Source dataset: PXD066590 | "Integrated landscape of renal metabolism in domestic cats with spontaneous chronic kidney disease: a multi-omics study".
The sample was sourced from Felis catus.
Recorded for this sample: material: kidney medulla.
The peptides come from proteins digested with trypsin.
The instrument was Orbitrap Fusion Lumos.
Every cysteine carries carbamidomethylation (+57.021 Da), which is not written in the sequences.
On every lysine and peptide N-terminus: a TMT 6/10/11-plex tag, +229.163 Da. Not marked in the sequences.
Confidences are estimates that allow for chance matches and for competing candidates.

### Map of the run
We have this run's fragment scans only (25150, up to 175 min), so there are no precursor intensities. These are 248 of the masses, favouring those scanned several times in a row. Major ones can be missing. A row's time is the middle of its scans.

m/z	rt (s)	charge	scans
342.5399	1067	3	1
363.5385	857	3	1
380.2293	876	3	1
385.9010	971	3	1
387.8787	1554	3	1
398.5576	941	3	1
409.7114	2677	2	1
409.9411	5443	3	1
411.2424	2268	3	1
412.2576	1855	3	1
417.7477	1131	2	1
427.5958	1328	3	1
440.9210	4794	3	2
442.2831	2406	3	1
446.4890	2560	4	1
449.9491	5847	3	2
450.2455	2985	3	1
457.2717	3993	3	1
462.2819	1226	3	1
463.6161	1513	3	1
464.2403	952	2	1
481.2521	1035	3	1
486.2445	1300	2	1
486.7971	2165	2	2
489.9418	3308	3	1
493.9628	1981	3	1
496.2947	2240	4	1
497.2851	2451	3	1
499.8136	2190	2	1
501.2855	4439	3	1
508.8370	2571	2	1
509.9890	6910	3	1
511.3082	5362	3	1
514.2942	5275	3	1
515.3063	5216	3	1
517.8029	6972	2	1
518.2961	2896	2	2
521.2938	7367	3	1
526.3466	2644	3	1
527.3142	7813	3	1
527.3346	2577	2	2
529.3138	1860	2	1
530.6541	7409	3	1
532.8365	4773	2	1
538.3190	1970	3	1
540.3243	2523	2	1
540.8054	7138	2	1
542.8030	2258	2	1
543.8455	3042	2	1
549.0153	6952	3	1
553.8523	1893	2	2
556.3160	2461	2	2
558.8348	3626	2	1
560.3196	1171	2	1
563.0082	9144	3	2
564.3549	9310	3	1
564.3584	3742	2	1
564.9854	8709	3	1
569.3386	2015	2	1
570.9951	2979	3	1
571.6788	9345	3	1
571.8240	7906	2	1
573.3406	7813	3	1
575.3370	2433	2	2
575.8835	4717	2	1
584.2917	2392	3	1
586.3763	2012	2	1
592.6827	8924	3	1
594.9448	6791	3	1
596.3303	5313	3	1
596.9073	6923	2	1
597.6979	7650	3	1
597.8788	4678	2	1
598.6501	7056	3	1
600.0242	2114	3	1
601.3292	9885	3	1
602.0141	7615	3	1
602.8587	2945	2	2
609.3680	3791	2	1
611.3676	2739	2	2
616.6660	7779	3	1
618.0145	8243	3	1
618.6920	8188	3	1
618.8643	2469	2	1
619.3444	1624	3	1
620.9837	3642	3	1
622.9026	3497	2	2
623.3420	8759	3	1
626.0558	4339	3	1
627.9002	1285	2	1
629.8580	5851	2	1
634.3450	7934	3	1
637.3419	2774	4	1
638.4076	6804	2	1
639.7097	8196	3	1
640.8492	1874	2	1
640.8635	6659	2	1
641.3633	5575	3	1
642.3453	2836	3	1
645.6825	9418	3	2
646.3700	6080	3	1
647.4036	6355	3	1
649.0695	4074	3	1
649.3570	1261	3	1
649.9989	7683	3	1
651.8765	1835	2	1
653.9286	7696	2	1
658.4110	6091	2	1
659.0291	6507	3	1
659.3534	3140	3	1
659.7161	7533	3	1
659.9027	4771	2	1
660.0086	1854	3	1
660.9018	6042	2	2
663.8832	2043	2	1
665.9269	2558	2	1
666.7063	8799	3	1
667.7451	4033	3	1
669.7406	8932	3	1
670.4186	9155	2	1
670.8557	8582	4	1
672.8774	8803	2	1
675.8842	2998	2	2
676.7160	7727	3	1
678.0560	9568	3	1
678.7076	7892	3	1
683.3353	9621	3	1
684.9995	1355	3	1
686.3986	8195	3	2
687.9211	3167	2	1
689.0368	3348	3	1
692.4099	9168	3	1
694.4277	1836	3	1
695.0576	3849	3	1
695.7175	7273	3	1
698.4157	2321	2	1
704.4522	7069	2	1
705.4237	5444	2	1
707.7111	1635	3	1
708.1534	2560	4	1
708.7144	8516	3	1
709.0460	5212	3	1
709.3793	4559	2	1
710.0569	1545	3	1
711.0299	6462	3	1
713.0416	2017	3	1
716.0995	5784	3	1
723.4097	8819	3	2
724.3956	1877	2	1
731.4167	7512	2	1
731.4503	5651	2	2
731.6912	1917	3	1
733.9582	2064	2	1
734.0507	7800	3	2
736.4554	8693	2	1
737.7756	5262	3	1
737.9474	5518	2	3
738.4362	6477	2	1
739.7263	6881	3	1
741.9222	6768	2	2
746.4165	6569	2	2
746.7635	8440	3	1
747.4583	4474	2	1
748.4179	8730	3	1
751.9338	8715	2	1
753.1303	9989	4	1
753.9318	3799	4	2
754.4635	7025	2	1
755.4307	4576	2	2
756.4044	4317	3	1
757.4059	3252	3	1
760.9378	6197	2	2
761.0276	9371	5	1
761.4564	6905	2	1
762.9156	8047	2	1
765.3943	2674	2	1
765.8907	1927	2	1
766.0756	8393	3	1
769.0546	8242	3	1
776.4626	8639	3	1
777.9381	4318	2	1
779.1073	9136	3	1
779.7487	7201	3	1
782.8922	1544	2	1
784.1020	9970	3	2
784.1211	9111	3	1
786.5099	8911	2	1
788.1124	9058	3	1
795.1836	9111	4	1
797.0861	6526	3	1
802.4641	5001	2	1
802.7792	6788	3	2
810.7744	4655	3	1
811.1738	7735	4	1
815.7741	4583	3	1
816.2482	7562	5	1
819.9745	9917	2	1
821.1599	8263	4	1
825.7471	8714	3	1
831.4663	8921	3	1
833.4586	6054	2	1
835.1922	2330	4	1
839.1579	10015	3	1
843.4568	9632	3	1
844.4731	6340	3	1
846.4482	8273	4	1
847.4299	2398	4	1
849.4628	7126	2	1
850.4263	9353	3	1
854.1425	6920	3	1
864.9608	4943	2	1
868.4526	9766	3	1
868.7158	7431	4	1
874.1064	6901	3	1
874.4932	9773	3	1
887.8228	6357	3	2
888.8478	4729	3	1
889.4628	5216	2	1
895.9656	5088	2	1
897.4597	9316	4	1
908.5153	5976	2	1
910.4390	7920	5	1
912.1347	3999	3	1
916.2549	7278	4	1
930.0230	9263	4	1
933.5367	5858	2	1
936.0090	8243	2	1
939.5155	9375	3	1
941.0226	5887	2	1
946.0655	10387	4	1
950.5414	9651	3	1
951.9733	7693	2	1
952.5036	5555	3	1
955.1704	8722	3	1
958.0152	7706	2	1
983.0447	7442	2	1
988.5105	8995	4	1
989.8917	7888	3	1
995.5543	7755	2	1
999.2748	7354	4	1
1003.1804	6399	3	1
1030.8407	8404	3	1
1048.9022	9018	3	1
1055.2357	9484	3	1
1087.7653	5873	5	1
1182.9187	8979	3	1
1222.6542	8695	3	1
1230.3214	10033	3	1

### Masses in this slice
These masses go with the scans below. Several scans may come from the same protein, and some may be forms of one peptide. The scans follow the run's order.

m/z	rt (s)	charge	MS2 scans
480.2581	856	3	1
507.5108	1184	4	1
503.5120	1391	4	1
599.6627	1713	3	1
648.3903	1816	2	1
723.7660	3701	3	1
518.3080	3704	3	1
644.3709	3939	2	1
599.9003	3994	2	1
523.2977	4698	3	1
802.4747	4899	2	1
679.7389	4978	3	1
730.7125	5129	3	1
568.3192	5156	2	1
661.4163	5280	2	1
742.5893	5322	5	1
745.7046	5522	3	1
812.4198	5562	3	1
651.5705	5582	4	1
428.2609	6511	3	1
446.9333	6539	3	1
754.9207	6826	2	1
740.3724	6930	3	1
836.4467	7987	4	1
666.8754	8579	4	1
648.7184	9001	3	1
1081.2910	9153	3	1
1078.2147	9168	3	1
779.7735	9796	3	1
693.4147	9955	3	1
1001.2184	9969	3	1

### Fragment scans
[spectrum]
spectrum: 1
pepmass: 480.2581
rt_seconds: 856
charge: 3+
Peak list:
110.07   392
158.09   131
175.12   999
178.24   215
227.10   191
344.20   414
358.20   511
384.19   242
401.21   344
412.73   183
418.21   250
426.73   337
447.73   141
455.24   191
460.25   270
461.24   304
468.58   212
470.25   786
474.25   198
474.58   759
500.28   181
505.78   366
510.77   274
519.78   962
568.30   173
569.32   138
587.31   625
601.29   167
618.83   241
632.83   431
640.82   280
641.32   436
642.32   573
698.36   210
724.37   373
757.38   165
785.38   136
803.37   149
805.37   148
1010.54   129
Sequences that fit: {"AREEHSVPER": "99%"}
From: Inter-alpha-trypsin inhibitor heavy chain H3 (ITIH3, A0ABI8ADJ3)
Peak labels: {"110.07": "Imm-H", "158.09": "y1-NH3", "175.12": "y1", "227.10": "internal PE", "358.20": "b4++", "384.19": "y3-NH3", "401.21": "y3", "418.21": "b5-NH3++", "426.73": "b5++", "461.24": "b6-H2O++", "470.25": "b6++", "474.25": "precursor-H2O+++", "474.58": "precursor-NH3+++", "500.28": "y4", "510.77": "b7-H2O++", "519.78": "b7++", "568.30": "b8++", "569.32": "b3-NH3", "587.31": "y5", "632.83": "b9++", "698.36": "b4-NH3", "724.37": "y6"}

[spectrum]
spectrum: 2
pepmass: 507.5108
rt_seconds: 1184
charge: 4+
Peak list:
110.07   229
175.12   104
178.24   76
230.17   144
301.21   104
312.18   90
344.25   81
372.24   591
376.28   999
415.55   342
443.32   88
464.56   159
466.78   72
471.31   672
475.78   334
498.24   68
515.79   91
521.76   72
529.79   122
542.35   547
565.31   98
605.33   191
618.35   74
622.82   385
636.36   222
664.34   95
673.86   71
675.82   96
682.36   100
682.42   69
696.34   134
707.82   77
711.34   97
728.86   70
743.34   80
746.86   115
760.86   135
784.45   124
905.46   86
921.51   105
Sequences that fit: {"AAVAAGNHHADM(ox)EMK": "99%"}
From: peptidylprolyl isomerase (FKBP4, A0ABI7Z705)
Peak labels: {"110.07": "Imm-H", "230.17": "cleaved tag", "301.21": "b1", "344.25": "a2", "372.24": "b2", "376.28": "y1", "415.55": "b11+++", "443.32": "a3", "464.56": "b12+++", "471.31": "b3", "529.79": "b9++", "542.35": "b4", "565.31": "b10++", "618.35": "y3-H2O", "622.82": "b11++", "636.36": "y3", "675.82": "y10-CH4SO++", "696.34": "b12++", "707.82": "y10++", "711.34": "y11-CH4SO++", "743.34": "y11++", "760.86": "b13++", "784.45": "b7", "905.46": "y6-CH4SO", "921.51": "b8"}

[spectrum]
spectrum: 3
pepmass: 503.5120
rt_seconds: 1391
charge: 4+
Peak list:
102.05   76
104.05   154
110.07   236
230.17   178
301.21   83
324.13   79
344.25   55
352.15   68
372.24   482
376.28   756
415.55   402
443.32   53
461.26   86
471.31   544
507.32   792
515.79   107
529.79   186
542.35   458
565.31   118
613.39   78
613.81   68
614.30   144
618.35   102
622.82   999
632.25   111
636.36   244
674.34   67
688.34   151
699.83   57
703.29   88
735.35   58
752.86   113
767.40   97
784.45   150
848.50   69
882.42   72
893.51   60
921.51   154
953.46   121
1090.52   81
Compared with scan 2, the neutral mass is about 16.00 Da lighter. Shared peaks include that scan's b7, b8, b9++, b10++, b11++, b11+++, y1 and y3. Moved by the same mass, divided by the ion's charge: scan 2's b12++ to 688.34, b13++ to 752.86, y10++ to 699.83, y11++ to 735.35.
Sequences that fit: {"AAVAAGNHHADMEMK": "99%"}
From: peptidylprolyl isomerase (FKBP4, A0ABI7Z705)
Peak labels: {"102.05": "Imm-E", "104.05": "Imm-M", "110.07": "Imm-H", "230.17": "cleaved tag", "301.21": "b1", "324.13": "internal HAD", "344.25": "a2", "372.24": "b2", "376.28": "y1", "415.55": "b11+++", "443.32": "a3", "461.26": "b8++", "471.31": "b3", "507.32": "y2", "529.79": "b9++", "542.35": "b4", "565.31": "b10++", "613.39": "b5", "613.81": "b11-H2O++", "618.35": "y3-H2O", "622.82": "b11++", "636.36": "y3", "688.34": "b12++", "699.83": "y10++", "735.35": "y11++", "752.86": "b13++", "767.40": "y4", "784.45": "b7", "882.42": "y5", "893.51": "a8", "921.51": "b8", "953.46": "y6", "1090.52": "y7"}

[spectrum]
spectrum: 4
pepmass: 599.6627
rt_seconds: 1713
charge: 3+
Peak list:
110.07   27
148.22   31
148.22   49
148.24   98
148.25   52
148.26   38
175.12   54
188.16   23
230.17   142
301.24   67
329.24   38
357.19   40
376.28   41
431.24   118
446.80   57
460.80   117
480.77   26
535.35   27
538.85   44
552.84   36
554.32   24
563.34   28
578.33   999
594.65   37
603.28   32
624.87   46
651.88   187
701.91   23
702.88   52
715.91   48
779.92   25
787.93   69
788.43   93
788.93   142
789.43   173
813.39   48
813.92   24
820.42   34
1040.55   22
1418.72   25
Sequences that fit: {"VSFKPSM(ox)DQQR": "90%"}
From: Inter-alpha-trypsin inhibitor heavy chain H3 (ITIH3, A0ABI8ADJ3)
Peak labels: {"175.12": "y1", "230.17": "cleaved tag", "301.24": "a1", "329.24": "b1", "431.24": "y3", "460.80": "b4++", "535.35": "a3", "552.84": "b6++", "563.34": "b3", "578.33": "precursor-CH4SO+++", "813.39": "y7-CH4SO"}

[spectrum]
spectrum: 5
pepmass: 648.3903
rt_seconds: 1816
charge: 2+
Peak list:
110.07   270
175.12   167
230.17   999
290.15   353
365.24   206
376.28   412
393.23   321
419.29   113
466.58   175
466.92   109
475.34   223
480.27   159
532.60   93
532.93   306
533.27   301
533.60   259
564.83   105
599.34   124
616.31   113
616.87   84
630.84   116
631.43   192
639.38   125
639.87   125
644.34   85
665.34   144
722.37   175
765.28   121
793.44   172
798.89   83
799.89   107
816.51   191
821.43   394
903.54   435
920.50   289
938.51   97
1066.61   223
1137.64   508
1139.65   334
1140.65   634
Sequences that fit: unassigned

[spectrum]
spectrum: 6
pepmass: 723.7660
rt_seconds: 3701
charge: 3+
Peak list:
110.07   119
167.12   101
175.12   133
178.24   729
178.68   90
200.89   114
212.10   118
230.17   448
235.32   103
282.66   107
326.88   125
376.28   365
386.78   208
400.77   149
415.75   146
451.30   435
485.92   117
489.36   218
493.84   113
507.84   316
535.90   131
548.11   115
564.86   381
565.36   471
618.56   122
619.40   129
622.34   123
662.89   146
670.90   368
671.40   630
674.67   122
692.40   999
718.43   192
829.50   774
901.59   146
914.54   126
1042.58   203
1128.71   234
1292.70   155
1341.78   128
Sequences that fit: {"KNVTLNPDPNEIK": "99%"}
From: isopentenyl-diphosphate Delta-isomerase (IDI1, A0ABI7YN79)
Peak labels: {"230.17": "cleaved tag", "376.28": "y1", "400.77": "b3++", "451.30": "b4++", "489.36": "y2", "507.84": "b5++", "564.86": "b6++", "565.36": "b6++ M+1", "670.90": "b8++", "829.50": "y5", "901.59": "b4", "1128.71": "b6"}

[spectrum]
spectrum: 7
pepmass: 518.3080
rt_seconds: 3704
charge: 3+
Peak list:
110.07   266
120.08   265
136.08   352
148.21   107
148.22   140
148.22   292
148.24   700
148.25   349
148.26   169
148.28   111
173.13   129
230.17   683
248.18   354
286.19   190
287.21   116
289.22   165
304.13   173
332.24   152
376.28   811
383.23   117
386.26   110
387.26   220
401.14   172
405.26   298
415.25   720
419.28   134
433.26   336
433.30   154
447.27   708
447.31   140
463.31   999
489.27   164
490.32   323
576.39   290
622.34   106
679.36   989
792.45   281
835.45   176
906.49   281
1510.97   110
Sequences that fit: {"QYTGINAISK": "99%"}
From: Actin related protein 3 (ACTR3, A0ABI7YWM1)
Peak labels: {"136.08": "Imm-Y", "230.17": "cleaved tag", "376.28": "y1", "463.31": "y2", "576.39": "y3", "622.34": "b3", "679.36": "b4", "792.45": "b5", "906.49": "b6"}

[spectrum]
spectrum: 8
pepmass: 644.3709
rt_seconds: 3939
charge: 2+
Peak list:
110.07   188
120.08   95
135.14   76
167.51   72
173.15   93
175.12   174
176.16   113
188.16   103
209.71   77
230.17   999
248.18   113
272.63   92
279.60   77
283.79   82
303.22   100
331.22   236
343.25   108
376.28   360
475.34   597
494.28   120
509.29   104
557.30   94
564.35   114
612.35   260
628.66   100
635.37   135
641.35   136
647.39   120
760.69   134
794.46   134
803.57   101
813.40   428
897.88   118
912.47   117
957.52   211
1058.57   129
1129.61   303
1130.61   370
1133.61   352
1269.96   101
Sequences that fit: {"TYFGDVK": "99%"}
From: Ectonucleoside triphosphate diphosphohydrolase 1 (ENTPD1, A0ABI7WXF9)
Peak labels: {"120.08": "Imm-F", "230.17": "cleaved tag", "303.22": "a1", "331.22": "b1", "376.28": "y1", "475.34": "y2", "494.28": "b2", "635.37": "precursor-H2O++", "641.35": "b3", "647.39": "y4", "794.46": "y5", "813.40": "b5", "912.47": "b6", "957.52": "y6"}

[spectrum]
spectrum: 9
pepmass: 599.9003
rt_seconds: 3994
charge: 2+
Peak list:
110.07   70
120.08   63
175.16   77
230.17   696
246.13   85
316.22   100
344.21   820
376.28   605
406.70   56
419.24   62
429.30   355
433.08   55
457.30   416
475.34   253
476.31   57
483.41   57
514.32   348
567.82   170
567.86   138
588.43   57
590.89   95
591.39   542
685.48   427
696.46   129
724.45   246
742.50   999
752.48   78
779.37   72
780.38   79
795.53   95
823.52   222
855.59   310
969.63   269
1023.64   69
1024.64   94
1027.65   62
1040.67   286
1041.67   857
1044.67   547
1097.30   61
Sequences that fit: {"NIGPLVK": "99%"}
From: NADH-ubiquinone oxidoreductase 75 kDa subunit, mitochondrial (NDUFS1, A0ABI7ZB33)
Peak labels: {"230.17": "cleaved tag", "316.22": "a1", "344.21": "b1", "376.28": "y1", "429.30": "a2", "457.30": "b2", "475.34": "y2", "514.32": "b3", "588.43": "y3", "590.89": "precursor-H2O++", "591.39": "precursor-NH3++", "685.48": "y4", "696.46": "a5", "724.45": "b5", "742.50": "y5", "795.53": "a6", "823.52": "b6", "855.59": "y6"}

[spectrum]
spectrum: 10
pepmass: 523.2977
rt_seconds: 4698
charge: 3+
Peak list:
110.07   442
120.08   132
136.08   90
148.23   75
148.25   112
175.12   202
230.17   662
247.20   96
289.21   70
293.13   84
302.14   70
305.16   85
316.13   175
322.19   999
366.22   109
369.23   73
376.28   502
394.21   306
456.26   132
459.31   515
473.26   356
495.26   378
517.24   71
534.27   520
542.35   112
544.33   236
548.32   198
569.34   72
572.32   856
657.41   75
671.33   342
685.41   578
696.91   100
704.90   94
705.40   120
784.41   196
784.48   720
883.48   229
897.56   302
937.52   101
Sequences that fit: {"ENVIVIHPDFR": "99%"}
From: VWFA domain-containing protein (VWA8, A0ABI7Y807)
Peak labels: {"110.07": "Imm-H", "120.08": "Imm-F", "175.12": "y1", "230.17": "cleaved tag", "305.16": "y2-NH3", "322.19": "y2", "473.26": "b2", "517.24": "y4-NH3", "534.27": "y4", "544.33": "a3", "548.32": "y9++", "572.32": "b3", "657.41": "a4", "671.33": "y5", "685.41": "b4", "784.41": "y6", "784.48": "b5", "883.48": "y7", "897.56": "b6"}

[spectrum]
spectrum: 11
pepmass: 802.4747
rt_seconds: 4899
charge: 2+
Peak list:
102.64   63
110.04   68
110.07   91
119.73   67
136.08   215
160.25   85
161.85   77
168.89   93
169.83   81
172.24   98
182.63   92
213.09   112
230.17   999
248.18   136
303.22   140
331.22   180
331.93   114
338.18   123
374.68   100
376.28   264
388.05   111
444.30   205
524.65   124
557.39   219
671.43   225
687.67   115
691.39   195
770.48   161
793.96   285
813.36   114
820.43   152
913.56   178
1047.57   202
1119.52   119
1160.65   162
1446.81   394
Sequences that fit: {"TILNLENSNK": "99%"}
From: SAP domain-containing protein (CCAR1, A0ABI7XTY3)
Peak labels: {"230.17": "cleaved tag", "303.22": "a1", "331.22": "b1", "376.28": "y1", "444.30": "b2", "557.39": "b3", "671.43": "b4", "691.39": "y4", "793.96": "precursor-NH3++", "820.43": "y5", "913.56": "b6", "1047.57": "y7", "1160.65": "y8"}

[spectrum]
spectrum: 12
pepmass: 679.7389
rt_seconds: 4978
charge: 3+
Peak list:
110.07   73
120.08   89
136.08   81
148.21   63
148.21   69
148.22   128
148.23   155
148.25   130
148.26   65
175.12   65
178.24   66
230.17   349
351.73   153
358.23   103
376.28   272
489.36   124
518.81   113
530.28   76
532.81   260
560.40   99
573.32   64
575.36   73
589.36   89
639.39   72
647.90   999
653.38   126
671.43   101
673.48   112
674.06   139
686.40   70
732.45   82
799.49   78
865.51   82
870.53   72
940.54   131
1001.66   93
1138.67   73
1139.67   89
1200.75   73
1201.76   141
Sequences that fit: {"KDFSQLQENLK": "99%"}
From: SAP domain-containing protein (CCAR1, A0ABI7XTY3)
Peak labels: {"120.08": "Imm-F", "230.17": "cleaved tag", "351.73": "b2++", "376.28": "y1", "489.36": "y2", "532.81": "b5++", "589.36": "b6++", "653.38": "b7++", "674.06": "precursor-NH3+++", "732.45": "y4"}

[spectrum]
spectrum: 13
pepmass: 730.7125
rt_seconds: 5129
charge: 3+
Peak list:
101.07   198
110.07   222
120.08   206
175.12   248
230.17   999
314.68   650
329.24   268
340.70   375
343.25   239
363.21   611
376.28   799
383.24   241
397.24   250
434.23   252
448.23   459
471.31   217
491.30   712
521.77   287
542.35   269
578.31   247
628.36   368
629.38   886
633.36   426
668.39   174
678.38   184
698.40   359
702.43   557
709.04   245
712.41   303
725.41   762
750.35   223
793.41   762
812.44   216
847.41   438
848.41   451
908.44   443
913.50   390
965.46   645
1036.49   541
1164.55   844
Sequences that fit: {"VYWDN(deam)GAQITSPHDK": "99%"}
From: Phosphoglucomutase 2 (PGM2, A0ABI7YVM4)
Peak labels: {"101.07": "Imm-Q", "110.07": "Imm-H", "230.17": "cleaved tag", "314.68": "y3++", "329.24": "b1", "363.21": "y4++", "376.28": "y1", "491.30": "y2", "628.36": "y3", "678.38": "b3", "725.41": "y4", "793.41": "b4", "812.44": "y5", "908.44": "b5", "913.50": "y6", "965.46": "b6", "1036.49": "b7", "1164.55": "b8"}

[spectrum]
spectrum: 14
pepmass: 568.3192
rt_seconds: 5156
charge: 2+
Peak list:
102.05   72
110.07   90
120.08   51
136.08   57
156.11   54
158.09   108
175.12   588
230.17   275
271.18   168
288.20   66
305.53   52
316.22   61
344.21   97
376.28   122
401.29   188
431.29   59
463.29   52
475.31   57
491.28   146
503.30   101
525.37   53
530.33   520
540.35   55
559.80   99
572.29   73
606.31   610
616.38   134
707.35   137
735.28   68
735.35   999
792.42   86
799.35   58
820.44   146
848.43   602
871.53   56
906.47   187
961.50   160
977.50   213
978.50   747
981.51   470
Sequences that fit: {"NFDEILR": "99%"}
From: Peroxiredoxin-6 (PRDX6, A0ABI7WDJ7)
Peak labels: {"102.05": "Imm-E", "120.08": "Imm-F", "158.09": "y1-NH3", "175.12": "y1", "230.17": "cleaved tag", "271.18": "y2-NH3", "288.20": "y2", "316.22": "a1", "344.21": "b1", "401.29": "y3", "463.29": "a2", "491.28": "b2", "530.33": "y4", "559.80": "precursor-NH3++", "606.31": "b3", "707.35": "a4", "735.35": "b4", "792.42": "y6", "820.44": "a5", "848.43": "b5"}

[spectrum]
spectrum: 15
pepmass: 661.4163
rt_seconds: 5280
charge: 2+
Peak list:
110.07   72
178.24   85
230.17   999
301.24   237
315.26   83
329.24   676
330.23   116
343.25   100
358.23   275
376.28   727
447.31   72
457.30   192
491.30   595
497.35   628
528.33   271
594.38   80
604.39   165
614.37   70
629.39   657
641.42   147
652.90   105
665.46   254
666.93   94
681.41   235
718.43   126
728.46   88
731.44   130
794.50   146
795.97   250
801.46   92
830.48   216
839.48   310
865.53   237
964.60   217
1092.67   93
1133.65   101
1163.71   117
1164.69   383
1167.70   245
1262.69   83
Sequences that fit: {"QVALSFAK": "99%"}
From: L-2-hydroxyglutarate dehydrogenase, mitochondrial (L2HGDH, A0ABI7WK43)
Peak labels: {"230.17": "cleaved tag", "330.23": "a1", "358.23": "b1", "376.28": "y1", "447.31": "y2", "457.30": "b2", "528.33": "b3", "594.38": "y3", "641.42": "b4", "652.90": "precursor-NH3++", "681.41": "y4", "728.46": "b5", "794.50": "y5", "865.53": "y6", "964.60": "y7"}

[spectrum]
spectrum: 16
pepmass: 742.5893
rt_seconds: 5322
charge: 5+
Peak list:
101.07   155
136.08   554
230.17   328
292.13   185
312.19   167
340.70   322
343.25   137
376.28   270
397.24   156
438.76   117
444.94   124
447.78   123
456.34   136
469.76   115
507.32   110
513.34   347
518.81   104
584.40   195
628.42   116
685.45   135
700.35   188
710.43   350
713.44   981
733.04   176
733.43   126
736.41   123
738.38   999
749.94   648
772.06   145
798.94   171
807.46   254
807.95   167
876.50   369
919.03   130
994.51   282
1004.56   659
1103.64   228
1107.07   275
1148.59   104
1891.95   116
Sequences that fit: {"ILQEYQVQYTPQGDSDN(deam)GKENQTVHK picked at isotope +1": "85%"}
From: glutaminase (GLS, A0ABI7ZHV7)
Peak labels: {"101.07": "Imm-Q", "136.08": "Imm-Y", "230.17": "cleaved tag", "292.13": "internal YQ", "343.25": "b1", "376.28": "y1", "456.34": "b2", "469.76": "y6-NH3++", "513.34": "y2", "584.40": "b3", "685.45": "a4", "713.44": "b4", "738.38": "y16+++", "749.94": "y9++", "772.06": "y17+++", "798.94": "y10-NH3++", "807.46": "y10++", "876.50": "b5", "994.51": "y14++", "1004.56": "b6", "1103.64": "b7", "1107.07": "y16++", "1148.59": "y17-H2O++"}

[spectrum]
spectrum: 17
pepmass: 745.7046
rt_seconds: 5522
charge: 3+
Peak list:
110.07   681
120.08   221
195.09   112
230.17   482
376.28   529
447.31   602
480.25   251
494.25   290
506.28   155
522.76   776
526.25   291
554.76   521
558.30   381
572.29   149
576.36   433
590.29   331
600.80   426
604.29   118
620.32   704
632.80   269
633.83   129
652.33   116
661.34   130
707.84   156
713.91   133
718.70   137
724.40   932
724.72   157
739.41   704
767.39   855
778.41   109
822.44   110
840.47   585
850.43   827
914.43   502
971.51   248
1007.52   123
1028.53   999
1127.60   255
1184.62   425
Sequences that fit: {"EFNFM(ox)HGVGMTYEAK": "99%"}
From: Trans-1,2-dihydrobenzene-1,2-diol dehydrogenase (BAX, A0ABI7Y8B6)
Peak labels: {"110.07": "Imm-H", "120.08": "Imm-F", "195.09": "internal HG", "230.17": "cleaved tag", "376.28": "y1", "447.31": "y2", "506.28": "b2", "526.25": "b6++", "554.76": "b7++", "576.36": "y3", "604.29": "b8++", "620.32": "b3", "632.80": "b9++", "652.33": "y10-H2O++", "661.34": "y10++", "767.39": "b4", "840.47": "y5", "850.43": "b5-CH4SO", "914.43": "b5", "971.51": "y6", "1028.53": "y7", "1127.60": "y8", "1184.62": "y9"}

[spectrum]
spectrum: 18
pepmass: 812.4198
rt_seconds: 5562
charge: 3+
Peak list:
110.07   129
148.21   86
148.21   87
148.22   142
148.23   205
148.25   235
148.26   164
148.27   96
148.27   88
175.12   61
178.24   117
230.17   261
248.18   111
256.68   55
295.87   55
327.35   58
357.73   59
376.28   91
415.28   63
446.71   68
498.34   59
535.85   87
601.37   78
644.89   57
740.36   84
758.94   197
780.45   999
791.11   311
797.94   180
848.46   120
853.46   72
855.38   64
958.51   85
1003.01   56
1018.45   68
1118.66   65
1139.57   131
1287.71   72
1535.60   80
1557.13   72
Sequences that fit: {"LKEIQMSEYDATTYER": "90%"}
From: VWFA domain-containing protein (VWA8, A0ABI7Y807)
Peak labels: {"175.12": "y1", "230.17": "cleaved tag", "415.28": "b3++", "535.85": "b5++", "601.37": "b6++", "644.89": "b7++", "740.36": "y6", "848.46": "b10++", "855.38": "y7", "1018.45": "y8"}

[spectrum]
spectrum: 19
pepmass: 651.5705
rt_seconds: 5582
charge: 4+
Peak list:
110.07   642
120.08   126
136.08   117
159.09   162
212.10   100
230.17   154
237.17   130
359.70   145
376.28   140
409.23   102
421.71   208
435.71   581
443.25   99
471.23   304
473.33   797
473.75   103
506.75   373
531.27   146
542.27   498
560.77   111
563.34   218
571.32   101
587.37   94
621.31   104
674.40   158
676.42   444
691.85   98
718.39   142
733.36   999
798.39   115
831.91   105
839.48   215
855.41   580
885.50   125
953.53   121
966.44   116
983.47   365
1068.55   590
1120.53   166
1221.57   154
Sequences that fit: {"SETADHAAAWLTHQGSFQGGFR": "90%"}
From: C4a anaphylatoxin (A0ABI7YU38)
Peak labels: {"110.07": "Imm-H", "120.08": "Imm-F", "159.09": "Imm-W", "230.17": "cleaved tag", "435.71": "b6++", "471.23": "b7++", "506.75": "b8++", "531.27": "y14+++", "542.27": "b9++", "560.77": "y10++", "691.85": "b11++", "733.36": "b5", "798.39": "y7", "831.91": "y15++", "855.41": "y8", "966.44": "y9-NH3", "983.47": "y9", "1120.53": "y10", "1221.57": "y11"}
Looks chimeric with: YLGLYNDPNSNPK, 3+, precursor 651.69. Ions: y1 376.28, y2 473.33, b3 563.34, y3 587.37, y4 674.40, b4 676.42, b5 839.48, y6 885.50, b6 953.53, b7 1068.55

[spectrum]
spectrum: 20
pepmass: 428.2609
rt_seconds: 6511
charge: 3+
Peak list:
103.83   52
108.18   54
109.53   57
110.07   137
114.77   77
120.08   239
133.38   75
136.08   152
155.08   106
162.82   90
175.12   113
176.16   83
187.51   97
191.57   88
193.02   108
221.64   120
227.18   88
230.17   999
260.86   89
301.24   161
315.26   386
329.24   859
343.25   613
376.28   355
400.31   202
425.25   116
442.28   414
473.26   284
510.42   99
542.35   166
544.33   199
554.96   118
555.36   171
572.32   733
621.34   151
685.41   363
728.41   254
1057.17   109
Sequences that fit: {"VNVADLPGLR": "98%"}
From: C4a anaphylatoxin (A0ABI7YU38)
Peak labels: {"175.12": "y1", "221.64": "y4++", "230.17": "cleaved tag", "301.24": "a1", "329.24": "b1", "425.25": "y4-NH3", "442.28": "y4", "542.35": "b3", "555.36": "y5", "728.41": "b5"}

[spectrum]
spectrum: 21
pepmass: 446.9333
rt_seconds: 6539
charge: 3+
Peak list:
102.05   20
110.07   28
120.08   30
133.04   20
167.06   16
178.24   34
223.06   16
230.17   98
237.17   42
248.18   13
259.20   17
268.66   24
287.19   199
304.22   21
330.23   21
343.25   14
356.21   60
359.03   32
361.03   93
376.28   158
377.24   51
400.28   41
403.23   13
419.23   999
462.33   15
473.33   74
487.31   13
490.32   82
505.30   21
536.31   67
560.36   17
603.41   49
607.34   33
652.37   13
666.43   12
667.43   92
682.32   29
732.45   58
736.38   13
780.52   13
Sequences that fit: {"FLLEACK": "98%"}
From: glutaminase (GLS, A0ABI7ZHV7)
Peak labels: {"102.05": "Imm-E", "120.08": "Imm-F", "133.04": "Imm-C(cam)", "230.17": "cleaved tag", "268.66": "y2++", "376.28": "y1", "377.24": "b1", "462.33": "a2", "490.32": "b2", "536.31": "y2", "603.41": "b3", "607.34": "y3", "732.45": "b4", "736.38": "y4"}

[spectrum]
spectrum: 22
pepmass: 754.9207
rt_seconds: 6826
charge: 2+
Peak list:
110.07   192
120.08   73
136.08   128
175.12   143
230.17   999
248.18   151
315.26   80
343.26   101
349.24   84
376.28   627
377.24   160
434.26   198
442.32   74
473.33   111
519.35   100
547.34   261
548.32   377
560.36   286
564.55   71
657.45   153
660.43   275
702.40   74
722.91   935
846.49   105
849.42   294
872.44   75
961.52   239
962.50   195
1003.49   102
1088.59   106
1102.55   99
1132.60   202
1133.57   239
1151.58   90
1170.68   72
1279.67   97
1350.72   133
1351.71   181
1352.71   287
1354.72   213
Sequences that fit: {"FGLLGEDGDK": "99%"}
From: C4a anaphylatoxin (A0ABI7YU38)
Peak labels: {"120.08": "Imm-F", "230.17": "cleaved tag", "349.24": "a1", "376.28": "y1", "377.24": "b1", "434.26": "b2", "519.35": "a3", "547.34": "b3", "548.32": "y3", "660.43": "b4", "846.49": "b6", "849.42": "y6", "961.52": "b7", "962.50": "y7", "1132.60": "y9", "1133.57": "b9"}

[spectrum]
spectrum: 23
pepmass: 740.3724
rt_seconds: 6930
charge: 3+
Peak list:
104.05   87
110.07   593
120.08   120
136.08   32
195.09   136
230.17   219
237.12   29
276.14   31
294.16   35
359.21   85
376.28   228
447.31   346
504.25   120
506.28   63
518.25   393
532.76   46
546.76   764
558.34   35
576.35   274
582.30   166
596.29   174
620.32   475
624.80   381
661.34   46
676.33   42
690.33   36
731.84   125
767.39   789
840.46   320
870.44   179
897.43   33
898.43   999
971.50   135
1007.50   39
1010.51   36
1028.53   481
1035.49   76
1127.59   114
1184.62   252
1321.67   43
Compared with scan 17, the neutral mass is about 16.00 Da lighter. Recurring here: scan 17's y2, y3, y5, y6, y7, y8, y9 and y10++. Moved by the same mass, divided by the ion's charge: scan 17's b5 to 898.43, b6++ to 518.25, b7++ to 546.76, b8++ to 596.29, b9++ to 624.80.
Sequences that fit: {"EFNFMHGVGMTYEAK": "99%"}
From: Trans-1,2-dihydrobenzene-1,2-diol dehydrogenase (BAX, A0ABI7Y8B6)
Peak labels: {"104.05": "Imm-M", "110.07": "Imm-H", "120.08": "Imm-F", "136.08": "Imm-Y", "195.09": "internal HG", "230.17": "cleaved tag", "294.16": "internal HGV", "359.21": "b1", "376.28": "y1", "447.31": "y2", "506.28": "b2", "518.25": "b6++", "546.76": "b7++", "558.34": "y3-H2O", "576.35": "y3", "596.29": "b8++", "620.32": "b3", "624.80": "b9++", "661.34": "y10++", "690.33": "b10++", "731.84": "b11-H2O++", "767.39": "b4", "840.46": "y5", "870.44": "a5", "898.43": "b5", "971.50": "y6", "1007.50": "a6", "1010.51": "y7-H2O", "1028.53": "y7", "1035.49": "b6", "1127.59": "y8", "1184.62": "y9", "1321.67": "y10"}

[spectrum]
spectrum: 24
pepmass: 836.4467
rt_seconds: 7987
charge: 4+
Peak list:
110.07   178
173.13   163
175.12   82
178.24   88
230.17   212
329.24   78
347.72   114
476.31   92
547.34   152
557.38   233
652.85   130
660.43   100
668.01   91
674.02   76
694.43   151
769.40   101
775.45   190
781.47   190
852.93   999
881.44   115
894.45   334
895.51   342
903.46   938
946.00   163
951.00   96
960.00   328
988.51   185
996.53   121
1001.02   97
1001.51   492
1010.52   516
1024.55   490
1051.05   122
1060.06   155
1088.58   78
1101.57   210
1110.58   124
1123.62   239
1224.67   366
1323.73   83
Sequences that fit: {"VFALDQNMRPSTDTLTVTVENSHGLLVR": "99%"}
From: C4a anaphylatoxin (A0ABI7YU38)
Peak labels: {"110.07": "Imm-H", "175.12": "y1", "230.17": "cleaved tag", "329.24": "b1", "347.72": "y6++", "476.31": "b2", "547.34": "b3", "557.38": "y5", "652.85": "b9++", "660.43": "b4", "694.43": "y6", "775.45": "b5", "781.47": "y7", "852.93": "b13++", "894.45": "b14-H2O++", "895.51": "y8", "903.46": "b14++", "951.00": "b15-H2O++", "960.00": "b15++", "1001.51": "b16-H2O++", "1010.52": "b16++", "1024.55": "y9", "1051.05": "b17-H2O++", "1060.06": "b17++", "1101.57": "b18-H2O++", "1110.58": "b18++", "1123.62": "y10", "1224.67": "y11", "1323.73": "y12"}

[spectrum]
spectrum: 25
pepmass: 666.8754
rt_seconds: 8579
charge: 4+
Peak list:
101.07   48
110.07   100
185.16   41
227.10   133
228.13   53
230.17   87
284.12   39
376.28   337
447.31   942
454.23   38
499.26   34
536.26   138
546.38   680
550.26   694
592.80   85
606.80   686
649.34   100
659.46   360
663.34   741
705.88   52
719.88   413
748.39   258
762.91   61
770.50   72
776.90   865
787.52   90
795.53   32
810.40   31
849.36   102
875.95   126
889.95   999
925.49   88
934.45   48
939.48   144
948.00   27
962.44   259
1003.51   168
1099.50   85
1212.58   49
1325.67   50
Sequences that fit: {"DAESCGLHLLLGGPEVQLVAK": "99%"}
From: C4a anaphylatoxin (A0ABI7YU38)
Peak labels: {"101.07": "Imm-Q", "110.07": "Imm-H", "227.10": "internal PE", "228.13": "internal VQ", "230.17": "cleaved tag", "284.12": "internal GPE", "376.28": "y1", "447.31": "y2", "454.23": "internal PEVQ", "546.38": "y3", "550.26": "b8++", "606.80": "b9++", "659.46": "y4", "663.34": "b10++", "719.88": "b11++", "748.39": "b12++", "770.50": "y5-NH3", "776.90": "b13++", "787.52": "y5", "849.36": "b6", "889.95": "b15++", "934.45": "a7", "939.48": "b16++", "962.44": "b7", "1003.51": "b17++", "1099.50": "b8", "1212.58": "b9", "1325.67": "b10"}

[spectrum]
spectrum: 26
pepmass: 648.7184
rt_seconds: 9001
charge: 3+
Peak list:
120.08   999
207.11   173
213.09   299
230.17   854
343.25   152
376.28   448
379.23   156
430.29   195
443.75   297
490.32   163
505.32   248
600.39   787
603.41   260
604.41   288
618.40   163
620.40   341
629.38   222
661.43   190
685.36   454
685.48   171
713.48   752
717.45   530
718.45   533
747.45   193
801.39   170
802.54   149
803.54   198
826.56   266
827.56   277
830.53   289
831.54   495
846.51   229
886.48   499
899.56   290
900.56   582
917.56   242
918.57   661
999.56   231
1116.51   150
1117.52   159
Sequences that fit: {"SQALQELVVELEK": "99%"}
From: RING-type E3 ubiquitin transferase (TRIM21, A0ABI7ZPY1)
Peak labels: {"230.17": "cleaved tag", "376.28": "y1", "505.32": "y2", "600.39": "y3-H2O", "618.40": "y3", "629.38": "b4", "747.45": "y4", "846.51": "y5", "886.48": "b6", "999.56": "b7"}

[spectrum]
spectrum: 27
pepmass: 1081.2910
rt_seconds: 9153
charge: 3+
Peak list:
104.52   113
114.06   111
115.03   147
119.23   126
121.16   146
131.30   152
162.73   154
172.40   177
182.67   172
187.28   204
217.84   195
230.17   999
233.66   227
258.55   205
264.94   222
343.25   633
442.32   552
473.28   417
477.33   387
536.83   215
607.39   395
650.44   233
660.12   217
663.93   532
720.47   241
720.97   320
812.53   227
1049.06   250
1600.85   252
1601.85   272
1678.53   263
Sequences that fit: {"IVPGKPYILTTPGFLDEIQLDVQAR": "90%"}
From: C4a anaphylatoxin (A0ABI7YU38)
Peak labels: {"230.17": "cleaved tag", "343.25": "b1", "442.32": "b2", "473.28": "y4", "477.33": "b5++", "607.39": "b7++", "663.93": "b8++", "720.47": "b9++", "720.97": "b9++ M+1", "1600.85": "y14", "1601.85": "y14 M+1"}

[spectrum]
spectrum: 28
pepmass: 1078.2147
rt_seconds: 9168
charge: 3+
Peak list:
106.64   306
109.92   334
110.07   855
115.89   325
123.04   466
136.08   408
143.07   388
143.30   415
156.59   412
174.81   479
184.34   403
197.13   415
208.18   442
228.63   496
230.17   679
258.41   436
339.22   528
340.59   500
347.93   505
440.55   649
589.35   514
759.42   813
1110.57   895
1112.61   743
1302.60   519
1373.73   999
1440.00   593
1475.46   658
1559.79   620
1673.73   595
Sequences that fit: {"DFPGIYSTINAHQWSETVQPIMEALR": "60%"}
From: COP9 signalosome complex subunit 8 (A0ABI7WWX5), if the peptide is right
Peak labels: {"110.07": "Imm-H", "136.08": "Imm-Y", "230.17": "cleaved tag", "759.42": "b5", "1110.57": "b8", "1373.73": "y12", "1559.79": "y13"}

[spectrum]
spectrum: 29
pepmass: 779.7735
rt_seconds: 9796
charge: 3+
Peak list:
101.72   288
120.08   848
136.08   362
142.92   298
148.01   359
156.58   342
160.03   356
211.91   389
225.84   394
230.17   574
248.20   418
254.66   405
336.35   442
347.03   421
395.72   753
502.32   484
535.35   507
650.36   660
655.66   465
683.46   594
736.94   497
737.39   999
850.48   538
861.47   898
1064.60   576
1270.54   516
Sequences that fit: {"VGLSGM(ox)AIADITLLSGFSALR": "90%"}
From: C4a anaphylatoxin (A0ABI7YU38)
Peak labels: {"120.08": "Imm-F", "230.17": "cleaved tag", "650.36": "y6", "737.39": "y7", "850.48": "y8", "861.47": "b7", "1064.60": "y10"}

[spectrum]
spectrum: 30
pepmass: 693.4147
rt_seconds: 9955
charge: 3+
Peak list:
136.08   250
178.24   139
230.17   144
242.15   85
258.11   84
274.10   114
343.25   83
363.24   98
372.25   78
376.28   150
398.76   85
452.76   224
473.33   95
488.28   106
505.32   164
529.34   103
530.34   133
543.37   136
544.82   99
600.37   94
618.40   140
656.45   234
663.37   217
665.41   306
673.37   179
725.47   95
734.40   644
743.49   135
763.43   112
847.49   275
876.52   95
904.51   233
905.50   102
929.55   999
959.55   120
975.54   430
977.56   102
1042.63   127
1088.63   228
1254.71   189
Sequences that fit: {"LWAYLTIEQLLEK": "99%"}
From: Inter-alpha-trypsin inhibitor heavy chain H3 (ITIH3, A0ABI8ADJ3)
Peak labels: {"136.08": "Imm-Y", "230.17": "cleaved tag", "343.25": "b1", "376.28": "y1", "505.32": "y2", "529.34": "b2", "600.37": "b3", "618.40": "y3", "763.43": "b4", "876.52": "b5", "959.55": "b6-H2O", "977.56": "b6"}

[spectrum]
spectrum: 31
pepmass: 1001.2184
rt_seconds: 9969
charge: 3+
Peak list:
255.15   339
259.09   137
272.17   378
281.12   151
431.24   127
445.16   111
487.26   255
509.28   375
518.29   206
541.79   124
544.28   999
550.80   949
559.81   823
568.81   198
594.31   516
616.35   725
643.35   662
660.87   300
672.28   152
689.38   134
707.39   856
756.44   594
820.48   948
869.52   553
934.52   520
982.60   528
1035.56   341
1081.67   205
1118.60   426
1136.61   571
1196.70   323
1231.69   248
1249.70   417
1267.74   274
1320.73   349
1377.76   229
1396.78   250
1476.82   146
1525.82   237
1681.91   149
Sequences that fit: {"SNYLLNTTIAGVEEADVLLLVGTNPR": "99%"}
From: NADH-ubiquinone oxidoreductase 75 kDa subunit, mitochondrial (NDUFS1, A0ABI7ZB33)
Peak labels: {"255.15": "y2-NH3", "259.09": "internal EE", "272.17": "y2", "431.24": "b2", "445.16": "internal EEAD", "487.26": "y4", "544.28": "y5", "594.31": "b3", "643.35": "y6", "689.38": "b4-H2O", "707.39": "b4", "756.44": "y7", "820.48": "b5", "869.52": "y8", "934.52": "b6", "982.60": "y9", "1035.56": "b7", "1081.67": "y10", "1118.60": "b8-H2O", "1136.61": "b8", "1196.70": "y11", "1231.69": "b9-H2O", "1249.70": "b9", "1267.74": "y12", "1320.73": "b10", "1377.76": "b11", "1396.78": "y13", "1476.82": "b12", "1525.82": "y14", "1681.91": "y16"}

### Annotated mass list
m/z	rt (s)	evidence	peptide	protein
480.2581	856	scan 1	AREEHSVPER	ITIH3
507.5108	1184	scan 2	AAVAAGNHHADM(ox)EMK	FKBP4
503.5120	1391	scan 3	AAVAAGNHHADMEMK	FKBP4
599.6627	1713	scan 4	VSFKPSM(ox)DQQR	ITIH3
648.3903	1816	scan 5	unknown	-
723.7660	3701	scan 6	KNVTLNPDPNEIK	IDI1
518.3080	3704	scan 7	QYTGINAISK	ACTR3
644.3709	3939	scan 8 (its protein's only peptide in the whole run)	TYFGDVK	ENTPD1 (rests on one peptide)
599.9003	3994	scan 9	NIGPLVK	NDUFS1
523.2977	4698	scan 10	ENVIVIHPDFR	VWA8
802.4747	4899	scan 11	TILNLENSNK	CCAR1
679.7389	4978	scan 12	KDFSQLQENLK	CCAR1
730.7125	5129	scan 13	VYWDN(deam)GAQITSPHDK	PGM2
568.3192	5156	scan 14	NFDEILR	PRDX6
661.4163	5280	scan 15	QVALSFAK	L2HGDH
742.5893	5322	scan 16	ILQEYQVQYTPQGDSDN(deam)GKENQTVHK picked at isotope +1	GLS
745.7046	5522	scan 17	EFNFM(ox)HGVGMTYEAK	BAX
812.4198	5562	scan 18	LKEIQMSEYDATTYER	VWA8
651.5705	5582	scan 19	SETADHAAAWLTHQGSFQGGFR	C4a anaphylatoxin (A0ABI7YU38)
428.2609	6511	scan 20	VNVADLPGLR	C4a anaphylatoxin (A0ABI7YU38)
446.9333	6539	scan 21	FLLEACK	GLS
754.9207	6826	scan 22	FGLLGEDGDK	C4a anaphylatoxin (A0ABI7YU38)
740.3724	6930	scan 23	EFNFMHGVGMTYEAK	BAX
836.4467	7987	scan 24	VFALDQNMRPSTDTLTVTVENSHGLLVR	C4a anaphylatoxin (A0ABI7YU38)
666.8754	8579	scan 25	DAESCGLHLLLGGPEVQLVAK	C4a anaphylatoxin (A0ABI7YU38)
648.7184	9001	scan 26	SQALQELVVELEK	TRIM21
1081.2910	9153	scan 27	IVPGKPYILTTPGFLDEIQLDVQAR	C4a anaphylatoxin (A0ABI7YU38)
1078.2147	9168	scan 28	DFPGIYSTINAHQWSETVQPIMEALR (uncertain)	COP9 signalosome complex subunit 8 (A0ABI7WWX5), if the peptide is right
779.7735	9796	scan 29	VGLSGM(ox)AIADITLLSGFSALR	C4a anaphylatoxin (A0ABI7YU38)
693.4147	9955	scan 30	LWAYLTIEQLLEK	ITIH3
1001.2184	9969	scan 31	SNYLLNTTIAGVEEADVLLLVGTNPR	NDUFS1

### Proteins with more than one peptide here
- Scans 1, 4 and 30: 3 peptides of Inter-alpha-trypsin inhibitor heavy chain H3 (ITIH3, A0ABI8ADJ3). These scans cover residues 217-227, 369-378 and 550-562 of its 884 residues.
- Scans 9 and 31: 2 peptides of NADH-ubiquinone oxidoreductase 75 kDa subunit, mitochondrial (NDUFS1, A0ABI7ZB33). These scans cover residues 128-134 and 347-372 of its 691 residues.
- Scans 10 and 18: 2 peptides of VWFA domain-containing protein (VWA8, A0ABI7Y807). These scans cover residues 888-898 and 1628-1643 of its 1906 residues.
- Scans 11 and 12: 2 peptides of SAP domain-containing protein (CCAR1, A0ABI7XTY3). These scans cover residues 1053-1062 and 1073-1083 of its 1174 residues.
- Scans 16 and 21: 2 peptides of glutaminase (GLS, A0ABI7ZHV7). These scans cover residues 607-613 and 641-666 of its 672 residues.
- Scans 19, 20, 22, 24, 25, 27 and 29: 7 peptides of C4a anaphylatoxin (A0ABI7YU38). These scans cover residues 198-218, 265-292, 350-374, 389-398, 433-442, 1383-1404 and 1582-1602 of its 1848 residues.